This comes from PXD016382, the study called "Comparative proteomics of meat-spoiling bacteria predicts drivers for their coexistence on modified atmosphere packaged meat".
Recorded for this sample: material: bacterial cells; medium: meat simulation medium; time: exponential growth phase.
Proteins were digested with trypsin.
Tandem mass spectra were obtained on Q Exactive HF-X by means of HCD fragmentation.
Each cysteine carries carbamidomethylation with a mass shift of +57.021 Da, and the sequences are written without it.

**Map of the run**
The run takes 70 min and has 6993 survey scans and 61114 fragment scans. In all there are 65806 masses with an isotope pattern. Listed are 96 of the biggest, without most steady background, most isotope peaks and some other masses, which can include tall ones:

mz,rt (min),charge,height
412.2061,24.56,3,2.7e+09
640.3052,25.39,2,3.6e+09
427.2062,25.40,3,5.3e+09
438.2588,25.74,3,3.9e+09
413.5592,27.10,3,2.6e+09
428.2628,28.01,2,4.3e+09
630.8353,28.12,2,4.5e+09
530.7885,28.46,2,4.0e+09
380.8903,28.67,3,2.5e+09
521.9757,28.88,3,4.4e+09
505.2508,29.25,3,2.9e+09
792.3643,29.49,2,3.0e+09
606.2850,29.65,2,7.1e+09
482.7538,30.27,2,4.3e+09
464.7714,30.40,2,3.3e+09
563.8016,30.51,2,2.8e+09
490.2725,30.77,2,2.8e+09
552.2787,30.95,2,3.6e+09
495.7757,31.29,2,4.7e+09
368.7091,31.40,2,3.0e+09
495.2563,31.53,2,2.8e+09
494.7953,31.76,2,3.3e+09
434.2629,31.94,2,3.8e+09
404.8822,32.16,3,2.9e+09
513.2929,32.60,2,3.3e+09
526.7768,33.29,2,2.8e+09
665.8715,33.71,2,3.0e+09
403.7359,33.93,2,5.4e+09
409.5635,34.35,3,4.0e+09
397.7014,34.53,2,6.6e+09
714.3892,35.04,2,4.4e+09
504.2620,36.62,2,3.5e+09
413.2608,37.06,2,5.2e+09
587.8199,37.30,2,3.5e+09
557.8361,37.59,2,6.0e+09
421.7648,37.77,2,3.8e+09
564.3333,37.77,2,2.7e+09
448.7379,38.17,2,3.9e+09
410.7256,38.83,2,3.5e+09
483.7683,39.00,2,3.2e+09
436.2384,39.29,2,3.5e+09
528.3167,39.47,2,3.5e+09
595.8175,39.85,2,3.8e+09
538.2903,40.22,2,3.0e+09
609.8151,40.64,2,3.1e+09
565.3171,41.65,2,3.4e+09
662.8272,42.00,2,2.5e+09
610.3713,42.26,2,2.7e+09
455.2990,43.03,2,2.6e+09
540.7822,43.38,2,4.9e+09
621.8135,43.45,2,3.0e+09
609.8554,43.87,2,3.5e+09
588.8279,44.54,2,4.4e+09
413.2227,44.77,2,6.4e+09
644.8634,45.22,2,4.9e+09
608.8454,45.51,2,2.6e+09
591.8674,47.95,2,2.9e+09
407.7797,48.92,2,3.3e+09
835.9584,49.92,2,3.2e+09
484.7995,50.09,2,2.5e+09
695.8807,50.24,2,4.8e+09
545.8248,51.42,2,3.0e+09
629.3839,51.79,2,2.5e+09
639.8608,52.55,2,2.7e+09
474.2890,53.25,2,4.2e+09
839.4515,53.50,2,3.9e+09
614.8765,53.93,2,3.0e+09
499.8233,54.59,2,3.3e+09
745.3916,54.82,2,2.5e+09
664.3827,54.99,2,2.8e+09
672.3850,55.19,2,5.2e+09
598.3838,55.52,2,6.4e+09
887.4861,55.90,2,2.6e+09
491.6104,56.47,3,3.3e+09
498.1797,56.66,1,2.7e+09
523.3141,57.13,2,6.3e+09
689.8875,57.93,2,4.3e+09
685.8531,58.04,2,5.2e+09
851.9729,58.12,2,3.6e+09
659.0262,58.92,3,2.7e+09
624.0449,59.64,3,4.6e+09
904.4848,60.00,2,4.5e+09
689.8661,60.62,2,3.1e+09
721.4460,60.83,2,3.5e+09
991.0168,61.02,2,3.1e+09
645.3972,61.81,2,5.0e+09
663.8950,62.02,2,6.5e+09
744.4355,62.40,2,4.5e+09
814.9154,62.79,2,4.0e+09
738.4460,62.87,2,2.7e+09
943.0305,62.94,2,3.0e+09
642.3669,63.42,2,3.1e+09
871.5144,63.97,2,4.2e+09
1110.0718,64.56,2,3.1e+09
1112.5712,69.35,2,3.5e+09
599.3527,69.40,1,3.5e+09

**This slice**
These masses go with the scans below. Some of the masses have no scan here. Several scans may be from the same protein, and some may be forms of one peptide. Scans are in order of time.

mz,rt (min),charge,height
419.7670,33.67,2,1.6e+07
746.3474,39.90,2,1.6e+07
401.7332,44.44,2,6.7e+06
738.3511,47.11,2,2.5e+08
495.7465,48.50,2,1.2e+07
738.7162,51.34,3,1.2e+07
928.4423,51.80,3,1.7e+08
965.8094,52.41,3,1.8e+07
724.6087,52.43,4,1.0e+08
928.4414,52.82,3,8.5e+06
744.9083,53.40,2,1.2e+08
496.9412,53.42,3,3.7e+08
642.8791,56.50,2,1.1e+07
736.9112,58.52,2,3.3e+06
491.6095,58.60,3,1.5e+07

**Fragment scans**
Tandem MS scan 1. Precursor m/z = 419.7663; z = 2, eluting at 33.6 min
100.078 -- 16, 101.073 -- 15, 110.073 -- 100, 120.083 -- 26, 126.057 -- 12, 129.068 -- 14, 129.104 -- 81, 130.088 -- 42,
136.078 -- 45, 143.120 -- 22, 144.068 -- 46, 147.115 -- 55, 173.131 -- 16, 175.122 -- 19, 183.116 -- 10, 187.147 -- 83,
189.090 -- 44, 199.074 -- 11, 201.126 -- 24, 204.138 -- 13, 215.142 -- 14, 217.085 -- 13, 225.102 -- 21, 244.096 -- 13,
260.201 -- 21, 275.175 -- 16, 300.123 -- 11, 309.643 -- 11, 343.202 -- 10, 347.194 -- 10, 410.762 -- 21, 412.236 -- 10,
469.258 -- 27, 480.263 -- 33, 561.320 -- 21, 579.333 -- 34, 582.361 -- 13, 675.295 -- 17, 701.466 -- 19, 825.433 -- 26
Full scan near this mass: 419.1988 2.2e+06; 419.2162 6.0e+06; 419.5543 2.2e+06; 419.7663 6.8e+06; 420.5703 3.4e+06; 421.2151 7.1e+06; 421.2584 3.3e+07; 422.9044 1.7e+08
Possible peptides:
1) HSLAAVLK | 0.99
Labelled peaks:
110.073 Imm-H
129.104 y1-H2O
130.088 y1-NH3
147.115 y1
225.102 b2
260.201 y2
343.202 internal-SLAA
410.762 precursor-H2O^2
480.263 b5
561.320 b6-H2O
579.333 b6
701.466 y7

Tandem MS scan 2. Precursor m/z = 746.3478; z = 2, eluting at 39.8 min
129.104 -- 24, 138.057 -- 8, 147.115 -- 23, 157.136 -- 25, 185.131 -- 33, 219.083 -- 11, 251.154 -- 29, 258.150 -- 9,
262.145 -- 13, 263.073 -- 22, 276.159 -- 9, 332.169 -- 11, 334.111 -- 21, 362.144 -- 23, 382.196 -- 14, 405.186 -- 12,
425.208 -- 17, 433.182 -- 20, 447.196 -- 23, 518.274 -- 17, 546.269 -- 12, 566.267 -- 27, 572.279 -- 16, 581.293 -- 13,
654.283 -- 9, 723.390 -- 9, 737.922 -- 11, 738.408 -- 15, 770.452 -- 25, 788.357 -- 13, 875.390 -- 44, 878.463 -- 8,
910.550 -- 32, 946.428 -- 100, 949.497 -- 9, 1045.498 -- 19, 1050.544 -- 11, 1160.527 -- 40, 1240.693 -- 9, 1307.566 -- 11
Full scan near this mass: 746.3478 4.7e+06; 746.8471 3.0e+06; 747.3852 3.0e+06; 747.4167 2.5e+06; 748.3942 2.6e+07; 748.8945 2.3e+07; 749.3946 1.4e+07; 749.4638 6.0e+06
Possible peptides:
1) IAM(ox)DVASSEFYDK | 0.99
Labelled peaks:
129.104 y1-H2O
147.115 y1
157.136 a2
185.131 b2
219.083 internal-AM(ox)
258.150 internal-VAS
262.145 y2
263.073 internal-M(ox)D
332.169 b3
334.111 internal-AM(ox)D
362.144 internal-M(ox)DV
425.208 y3
433.182 internal-AM(ox)DV
447.196 b4
518.274 a5
546.269 b5
572.279 y4
654.283 y11^2
788.357 y6
875.390 y7
946.428 y8
1045.498 y9
1160.527 y10
1307.566 y11

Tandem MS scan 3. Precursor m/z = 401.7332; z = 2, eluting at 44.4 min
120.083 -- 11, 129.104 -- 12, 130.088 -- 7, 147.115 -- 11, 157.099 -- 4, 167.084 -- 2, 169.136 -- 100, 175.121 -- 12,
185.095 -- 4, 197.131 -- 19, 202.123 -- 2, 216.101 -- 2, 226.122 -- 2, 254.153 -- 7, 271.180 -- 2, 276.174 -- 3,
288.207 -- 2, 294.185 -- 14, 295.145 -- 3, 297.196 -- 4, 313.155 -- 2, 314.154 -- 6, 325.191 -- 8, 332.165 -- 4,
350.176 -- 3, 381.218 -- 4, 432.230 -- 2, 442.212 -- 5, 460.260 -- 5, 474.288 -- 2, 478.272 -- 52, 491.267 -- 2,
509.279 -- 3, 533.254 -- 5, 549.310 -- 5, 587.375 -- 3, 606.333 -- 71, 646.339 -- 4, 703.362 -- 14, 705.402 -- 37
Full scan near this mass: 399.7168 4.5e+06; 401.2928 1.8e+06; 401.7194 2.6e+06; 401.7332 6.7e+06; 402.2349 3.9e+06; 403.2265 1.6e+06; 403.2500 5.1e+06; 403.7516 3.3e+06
Possible peptides:
1) PVGAPSFK | 0.99
Labelled peaks:
120.083 Imm-F
129.104 y1-H2O
130.088 y1-NH3
147.115 y1
157.099 internal-VG
167.084 internal-PS-H2O
169.136 a2
185.095 internal-PS
197.131 b2
226.122 internal-GAP
254.153 b3
276.174 y2-H2O
294.185 y2
297.196 a4
313.155 internal-GAPS
314.154 internal-PSF-H2O
325.191 b4
332.165 internal-PSF
381.218 y3
460.260 y4-H2O
478.272 y4
491.267 b6-H2O
509.279 b6
549.310 y5
606.333 y6
705.402 y7

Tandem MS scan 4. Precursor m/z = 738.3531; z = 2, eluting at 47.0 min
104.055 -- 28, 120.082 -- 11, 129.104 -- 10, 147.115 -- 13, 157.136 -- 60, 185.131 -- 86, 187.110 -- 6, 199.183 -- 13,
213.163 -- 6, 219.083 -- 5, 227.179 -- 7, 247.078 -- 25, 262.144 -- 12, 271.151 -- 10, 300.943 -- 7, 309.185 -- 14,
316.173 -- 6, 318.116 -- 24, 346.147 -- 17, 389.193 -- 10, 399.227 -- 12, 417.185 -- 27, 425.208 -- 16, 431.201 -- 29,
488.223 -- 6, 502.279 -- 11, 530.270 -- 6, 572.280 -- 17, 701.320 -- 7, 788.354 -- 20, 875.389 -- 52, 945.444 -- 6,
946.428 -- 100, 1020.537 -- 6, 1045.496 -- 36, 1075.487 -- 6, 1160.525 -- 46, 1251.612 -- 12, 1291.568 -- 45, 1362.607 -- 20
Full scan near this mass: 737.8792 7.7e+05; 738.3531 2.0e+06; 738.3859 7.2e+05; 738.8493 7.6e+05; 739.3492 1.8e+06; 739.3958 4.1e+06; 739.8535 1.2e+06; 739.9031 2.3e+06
Compared with scan 2, the neutral mass is about 15.99 Da lighter. Recurring here: that scan's y2, y3, y4, y6, y7, y8, y9 and y10. Shifted by that mass: scan 2's b3 to 316.173, b4 to 431.201, b5 to 530.270, y11 to 1291.568.
Possible peptides:
1) IAMDVASSEFYDK | 0.99
Labelled peaks:
104.055 Imm-M
120.082 Imm-F
129.104 y1-H2O
147.115 y1
157.136 a2
185.131 b2
219.083 internal-MD-CO
247.078 internal-MD
262.144 y2
316.173 b3
318.116 internal-AMD
346.147 internal-MDV
417.185 internal-AMDV
425.208 y3
431.201 b4
502.279 a5
530.270 b5
572.280 y4
701.320 y5
788.354 y6
875.389 y7
946.428 y8
1045.496 y9
1160.525 y10
1291.568 y11
1362.607 y12

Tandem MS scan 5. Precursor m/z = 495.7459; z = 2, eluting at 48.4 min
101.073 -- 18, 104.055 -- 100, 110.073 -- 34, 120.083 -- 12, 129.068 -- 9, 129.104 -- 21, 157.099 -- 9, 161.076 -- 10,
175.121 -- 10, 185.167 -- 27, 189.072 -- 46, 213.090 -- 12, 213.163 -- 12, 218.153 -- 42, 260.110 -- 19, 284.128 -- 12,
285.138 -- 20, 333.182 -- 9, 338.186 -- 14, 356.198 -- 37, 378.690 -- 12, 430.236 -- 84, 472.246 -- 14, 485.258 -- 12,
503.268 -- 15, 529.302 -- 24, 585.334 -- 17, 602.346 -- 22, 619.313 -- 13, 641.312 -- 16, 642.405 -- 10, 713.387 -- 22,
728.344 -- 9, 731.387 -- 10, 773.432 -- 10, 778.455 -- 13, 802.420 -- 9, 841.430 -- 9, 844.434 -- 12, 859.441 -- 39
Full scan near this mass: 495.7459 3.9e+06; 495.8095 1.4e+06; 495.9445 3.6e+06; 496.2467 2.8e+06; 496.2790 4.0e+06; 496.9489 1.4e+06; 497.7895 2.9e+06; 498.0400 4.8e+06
Possible peptides:
1) MGAEVFHSL | 0.99
Labelled peaks:
101.073 internal-GA-CO
104.055 Imm-M
110.073 Imm-H
120.083 Imm-F
129.068 internal-GA
161.076 a2
189.072 b2
260.110 b3
285.138 internal-FH
338.186 y3-H2O
356.198 y3
485.258 y4-H2O
503.268 y4
731.387 y6
802.420 y7
841.430 y8-H2O
859.441 y8

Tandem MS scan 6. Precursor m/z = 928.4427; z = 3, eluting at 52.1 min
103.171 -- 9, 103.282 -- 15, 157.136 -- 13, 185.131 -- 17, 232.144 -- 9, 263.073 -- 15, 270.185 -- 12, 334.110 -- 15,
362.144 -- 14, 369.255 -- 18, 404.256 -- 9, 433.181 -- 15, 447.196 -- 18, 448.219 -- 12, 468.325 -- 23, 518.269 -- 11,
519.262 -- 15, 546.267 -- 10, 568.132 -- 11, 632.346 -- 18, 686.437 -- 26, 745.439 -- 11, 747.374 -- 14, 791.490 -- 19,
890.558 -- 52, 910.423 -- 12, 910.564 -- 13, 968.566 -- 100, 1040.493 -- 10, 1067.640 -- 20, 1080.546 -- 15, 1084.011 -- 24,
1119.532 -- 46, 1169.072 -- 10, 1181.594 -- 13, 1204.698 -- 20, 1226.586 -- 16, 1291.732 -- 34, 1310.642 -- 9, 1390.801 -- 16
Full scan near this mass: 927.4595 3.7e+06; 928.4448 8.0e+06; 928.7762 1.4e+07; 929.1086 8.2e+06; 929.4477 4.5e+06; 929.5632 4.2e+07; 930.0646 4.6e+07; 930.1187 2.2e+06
Relative to scan 2, this peptide measures about 1291.63 Da heavier. Recurring here: scan 2's b2, b4 and b5.
Possible peptides:
1) IAM(ox)DVASSEFYDKETGLYDLASEGR | 0.99
Labelled peaks:
157.136 a2
185.131 b2
232.144 y2
334.110 internal-AM(ox)D
362.144 internal-M(ox)DV
433.181 internal-AM(ox)DV
447.196 b4
448.219 y4
518.269 a5
519.262 y5
546.267 b5
632.346 y6
747.374 y7
1040.493 y18^2
1080.546 y10
1084.011 y19^2
1119.532 y20^2
1169.072 y21^2
1181.594 y11
1226.586 y22^2
1310.642 y12

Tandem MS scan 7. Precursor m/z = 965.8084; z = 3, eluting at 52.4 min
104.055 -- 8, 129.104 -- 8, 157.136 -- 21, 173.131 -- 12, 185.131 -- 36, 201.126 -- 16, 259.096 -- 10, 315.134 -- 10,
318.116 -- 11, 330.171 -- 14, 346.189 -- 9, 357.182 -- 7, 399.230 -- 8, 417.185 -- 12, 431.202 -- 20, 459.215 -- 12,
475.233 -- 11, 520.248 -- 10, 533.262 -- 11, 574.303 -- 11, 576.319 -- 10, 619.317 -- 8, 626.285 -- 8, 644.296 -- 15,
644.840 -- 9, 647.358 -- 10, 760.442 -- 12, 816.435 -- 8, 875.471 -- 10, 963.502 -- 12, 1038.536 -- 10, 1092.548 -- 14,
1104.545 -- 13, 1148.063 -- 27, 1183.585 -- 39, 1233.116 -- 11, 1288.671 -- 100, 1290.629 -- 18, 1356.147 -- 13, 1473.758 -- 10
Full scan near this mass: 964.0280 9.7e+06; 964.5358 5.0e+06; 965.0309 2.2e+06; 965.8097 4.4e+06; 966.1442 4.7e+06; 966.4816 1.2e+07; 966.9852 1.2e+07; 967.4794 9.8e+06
Possible peptides:
1) IAMDVASSEFYDKETGLYDLASEGRK | 0.90
Labelled peaks:
104.055 Imm-M
129.104 y1-H2O
157.136 a2
185.131 b2
318.116 internal-AMD
417.185 internal-AMDV
431.202 b4
576.319 y5
647.358 y6
760.442 y7
875.471 y8
1038.536 y9
1104.545 y19^2
1148.063 y20^2
1183.585 y21^2
1233.116 y22^2
1290.629 y23^2
1356.147 y24^2
Probable second peptide in the scan: TLDEGQPVEFEIVEGNR (2+), giving b3 330.171, y3 346.189, b4 459.215, y4 475.233, y5 574.303, b6 644.296, y7 816.435, y8 963.502, y9 1092.548, y11 1288.671, y13 1473.758

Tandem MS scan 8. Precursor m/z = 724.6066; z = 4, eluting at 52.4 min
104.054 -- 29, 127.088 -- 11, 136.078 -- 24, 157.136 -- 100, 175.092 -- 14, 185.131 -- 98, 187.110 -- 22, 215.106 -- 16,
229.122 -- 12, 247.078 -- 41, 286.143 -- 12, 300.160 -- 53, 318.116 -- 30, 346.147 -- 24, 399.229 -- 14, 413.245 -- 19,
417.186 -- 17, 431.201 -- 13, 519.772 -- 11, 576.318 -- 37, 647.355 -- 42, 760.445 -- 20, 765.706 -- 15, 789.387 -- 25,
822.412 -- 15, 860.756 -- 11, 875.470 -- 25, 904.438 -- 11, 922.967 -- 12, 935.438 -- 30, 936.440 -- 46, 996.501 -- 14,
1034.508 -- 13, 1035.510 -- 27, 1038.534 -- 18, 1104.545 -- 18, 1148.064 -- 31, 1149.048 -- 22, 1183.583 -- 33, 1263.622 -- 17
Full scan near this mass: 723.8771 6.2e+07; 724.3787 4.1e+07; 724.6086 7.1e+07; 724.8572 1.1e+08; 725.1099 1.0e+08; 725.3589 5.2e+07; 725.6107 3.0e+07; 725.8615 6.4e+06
The same neutral mass as scan 7, at another charge and at about the same time. Shared peaks include that scan's y5, y6, y7, y8, y9, y19^2, y20^2 and y21^2.
Possible peptides:
1) IAMDVASSEFYDKETGLYDLASEGRK | 0.99
Labelled peaks:
104.054 Imm-M
136.078 Imm-Y
157.136 a2
185.131 b2
187.110 internal-DV-CO
215.106 internal-DV
229.122 internal-DL
247.078 internal-MD
286.143 internal-DVA
318.116 internal-AMD
346.147 internal-MDV
417.186 internal-AMDV
431.201 b4
519.772 y9^2
576.318 y5
647.355 y6
760.445 y7
765.706 y20^3
789.387 y21^3
822.412 y22^3
860.756 y23^3
875.470 y8
904.438 y24^3
922.967 y16^2
996.501 y17^2
1038.534 y9
1104.545 y19^2
1148.064 y20^2
1183.583 y21^2
Probable second peptide in the scan: AIDLVDEACATIR (2+), giving b3 300.160, b4 413.245, y8 935.438, y9 1034.508

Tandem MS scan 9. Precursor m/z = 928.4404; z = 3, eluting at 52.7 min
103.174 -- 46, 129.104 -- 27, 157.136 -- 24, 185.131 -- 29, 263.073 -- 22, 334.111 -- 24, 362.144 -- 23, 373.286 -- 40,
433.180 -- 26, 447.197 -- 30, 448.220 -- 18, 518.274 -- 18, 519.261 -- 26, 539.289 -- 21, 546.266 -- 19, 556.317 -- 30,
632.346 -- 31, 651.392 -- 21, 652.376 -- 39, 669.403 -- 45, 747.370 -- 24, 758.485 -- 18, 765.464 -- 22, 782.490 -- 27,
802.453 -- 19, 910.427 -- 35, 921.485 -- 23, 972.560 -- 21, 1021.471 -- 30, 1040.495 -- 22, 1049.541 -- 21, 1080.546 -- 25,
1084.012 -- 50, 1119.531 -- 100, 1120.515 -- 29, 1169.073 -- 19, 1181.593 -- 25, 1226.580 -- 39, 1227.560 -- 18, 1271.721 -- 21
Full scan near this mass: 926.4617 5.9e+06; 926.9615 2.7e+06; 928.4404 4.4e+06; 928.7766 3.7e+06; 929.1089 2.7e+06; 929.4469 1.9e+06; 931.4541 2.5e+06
The same precursor as scan 6. Recurring here: that scan's y7, y10, y11, y18^2, y19^2, y20^2, y21^2 and y22^2.
Possible peptides:
1) IAM(ox)DVASSEFYDKETGLYDLASEGR | 0.99
Labelled peaks:
157.136 a2
185.131 b2
263.073 internal-M(ox)D
334.111 internal-AM(ox)D
362.144 internal-M(ox)DV
433.180 internal-AM(ox)DV
447.197 b4
448.220 y4
518.274 a5
519.261 y5
546.266 b5
632.346 y6
747.370 y7
1040.495 y18^2
1080.546 y10
1084.012 y19^2
1119.531 y20^2
1169.073 y21^2
1181.593 y11
1226.580 y22^2

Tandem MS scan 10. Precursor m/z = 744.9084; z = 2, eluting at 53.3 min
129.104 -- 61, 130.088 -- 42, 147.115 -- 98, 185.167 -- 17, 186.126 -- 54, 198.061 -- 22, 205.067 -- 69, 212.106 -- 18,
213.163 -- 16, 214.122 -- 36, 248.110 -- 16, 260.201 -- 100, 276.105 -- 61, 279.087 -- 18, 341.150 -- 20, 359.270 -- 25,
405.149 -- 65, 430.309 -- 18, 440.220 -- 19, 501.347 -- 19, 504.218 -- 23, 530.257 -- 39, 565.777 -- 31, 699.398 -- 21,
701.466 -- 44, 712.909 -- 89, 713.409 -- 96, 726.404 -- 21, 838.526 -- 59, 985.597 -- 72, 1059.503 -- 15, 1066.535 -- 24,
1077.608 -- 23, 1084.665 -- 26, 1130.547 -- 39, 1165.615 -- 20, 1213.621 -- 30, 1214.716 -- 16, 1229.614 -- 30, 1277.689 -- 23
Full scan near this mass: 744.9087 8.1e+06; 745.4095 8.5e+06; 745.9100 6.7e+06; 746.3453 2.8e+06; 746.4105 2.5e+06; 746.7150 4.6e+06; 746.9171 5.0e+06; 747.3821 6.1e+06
Against scan 1, the neutral mass is about 650.28 Da heavier. The peaks in common include scan 1's y1, y2 and y7. Moved by the same mass: that scan's b5 to 1130.547 (b11 here), b6 to 1229.614 (b12 here).
Possible peptides:
1) M(ox)GAEVFHSLAAVLK | 0.99
Labelled peaks:
129.104 y1-H2O
130.088 y1-NH3
147.115 y1
185.167 internal-VL-CO
205.067 b2
212.106 b3-CH4SO
213.163 internal-VL
248.110 a3
260.201 y2
276.105 b3
341.150 b4-CH4SO
359.270 y3
405.149 b4
430.309 y4
440.220 b5-CH4SO
501.347 y5
504.218 b5
530.257 b10^2
565.777 b11^2
701.466 y7
712.909 precursor-CH4SO^2
713.409 precursor-CH4SO^2+i
838.526 y8
985.597 y9
1059.503 b10
1084.665 y10
1130.547 b11
1165.615 b12-CH4SO
1229.614 b12

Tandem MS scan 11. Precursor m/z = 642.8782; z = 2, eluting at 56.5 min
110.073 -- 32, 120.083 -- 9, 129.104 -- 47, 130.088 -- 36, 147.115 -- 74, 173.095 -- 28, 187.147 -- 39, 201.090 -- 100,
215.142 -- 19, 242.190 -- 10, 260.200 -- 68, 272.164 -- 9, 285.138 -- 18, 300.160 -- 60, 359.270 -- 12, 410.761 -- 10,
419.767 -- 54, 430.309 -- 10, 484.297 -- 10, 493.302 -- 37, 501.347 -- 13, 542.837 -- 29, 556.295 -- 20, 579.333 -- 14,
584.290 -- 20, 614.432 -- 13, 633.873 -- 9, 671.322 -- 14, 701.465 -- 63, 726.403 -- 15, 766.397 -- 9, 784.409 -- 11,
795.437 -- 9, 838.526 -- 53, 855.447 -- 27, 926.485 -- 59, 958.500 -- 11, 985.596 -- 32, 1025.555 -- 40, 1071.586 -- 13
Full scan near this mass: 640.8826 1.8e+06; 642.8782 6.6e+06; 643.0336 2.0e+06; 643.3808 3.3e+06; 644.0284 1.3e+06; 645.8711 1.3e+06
Relative to scan 1, the neutral mass is about 446.22 Da heavier. Recurring here: scan 1's y1, y2 and y7. Moved by the same mass: scan 1's b2 to 671.322 (b6 here), b5 to 926.485 (b9 here), b6 to 1025.555 (b10 here).
Possible peptides:
1) AEVFHSLAAVLK | 0.99
Labelled peaks:
110.073 Imm-H
120.083 Imm-F
129.104 y1-H2O
130.088 y1-NH3
147.115 y1
173.095 a2
201.090 b2
242.190 y2-H2O
260.200 y2
272.164 a3
285.138 internal-FH
300.160 b3
359.270 y3
410.761 y8-H2O^2
419.767 y8^2
430.309 y4
484.297 y9-H2O^2
493.302 y9^2
501.347 y5
542.837 y10^2
556.295 a5
584.290 b5
614.432 y6
633.873 precursor-H2O^2
671.322 b6
701.465 y7
766.397 b7-H2O
784.409 b7
838.526 y8
855.447 b8
926.485 b9
985.596 y9
1025.555 b10

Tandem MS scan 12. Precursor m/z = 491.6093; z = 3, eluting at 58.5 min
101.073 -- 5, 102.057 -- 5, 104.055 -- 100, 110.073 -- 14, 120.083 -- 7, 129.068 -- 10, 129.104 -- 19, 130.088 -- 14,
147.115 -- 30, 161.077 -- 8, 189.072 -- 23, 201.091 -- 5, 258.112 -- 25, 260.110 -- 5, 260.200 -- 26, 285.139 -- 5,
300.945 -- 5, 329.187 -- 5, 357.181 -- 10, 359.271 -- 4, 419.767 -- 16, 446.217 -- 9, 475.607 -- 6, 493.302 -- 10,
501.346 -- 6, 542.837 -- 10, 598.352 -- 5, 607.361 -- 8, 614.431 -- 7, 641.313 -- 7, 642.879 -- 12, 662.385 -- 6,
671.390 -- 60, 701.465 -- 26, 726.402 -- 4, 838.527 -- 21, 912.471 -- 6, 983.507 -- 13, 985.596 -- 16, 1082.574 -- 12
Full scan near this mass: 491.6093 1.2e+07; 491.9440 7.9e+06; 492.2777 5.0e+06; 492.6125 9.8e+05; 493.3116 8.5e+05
Compared with scan 10, this peptide measures about 16.00 Da lighter. The peaks in common include scan 10's y1, y2, y3, y5, y7, y8 and y9. Moved by the same mass: scan 10's b2 to 189.072, b3 to 260.110.
Possible peptides:
1) MGAEVFHSLAAVLK | 0.99
Labelled peaks:
101.073 internal-GA-CO
102.057 Imm-E
104.055 Imm-M
110.073 Imm-H
120.083 Imm-F
129.068 internal-GA
129.104 y1-H2O
130.088 y1-NH3
147.115 y1
161.077 a2
189.072 b2
201.091 internal-AE
258.112 internal-GAE
260.110 b3
260.200 y2
285.139 internal-FH
357.181 internal-GAEV
359.271 y3
419.767 y8^2
493.302 y9^2
501.346 y5
542.837 y10^2
598.352 y11-H2O^2
607.361 y11^2
614.431 y6
642.879 y12^2
662.385 y13-H2O^2
671.390 y13^2
701.465 y7
838.527 y8
985.596 y9

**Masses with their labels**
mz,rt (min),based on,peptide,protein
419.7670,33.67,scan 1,HSLAAVLK,eno
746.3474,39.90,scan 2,IAM(ox)DVASSEFYDK,eno
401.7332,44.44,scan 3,PVGAPSFK,eno
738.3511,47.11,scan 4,IAMDVASSEFYDK,eno
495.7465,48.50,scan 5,MGAEVFHSL,eno
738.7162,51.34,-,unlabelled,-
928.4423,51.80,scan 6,IAM(ox)DVASSEFYDKETGLYDLASEGR,eno
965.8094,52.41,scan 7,IAMDVASSEFYDKETGLYDLASEGRK,eno
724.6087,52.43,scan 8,IAMDVASSEFYDKETGLYDLASEGRK,eno
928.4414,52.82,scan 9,IAM(ox)DVASSEFYDKETGLYDLASEGR,eno
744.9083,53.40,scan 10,M(ox)GAEVFHSLAAVLK,eno
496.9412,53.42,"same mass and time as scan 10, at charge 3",M(ox)GAEVFHSLAAVLK,eno
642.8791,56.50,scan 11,AEVFHSLAAVLK,eno
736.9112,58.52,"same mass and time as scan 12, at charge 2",MGAEVFHSLAAVLK,eno
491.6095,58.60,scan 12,MGAEVFHSLAAVLK,eno

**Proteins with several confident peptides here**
- Scans 1, 2, 3, 4, 5, 6, 7, 8, 9, 10, 11 and 12: 8 peptides of Enolase (eno, A0A2R7ZY60). These scans cover residues 169-176, 181-194 and 239-264 of its 431 residues.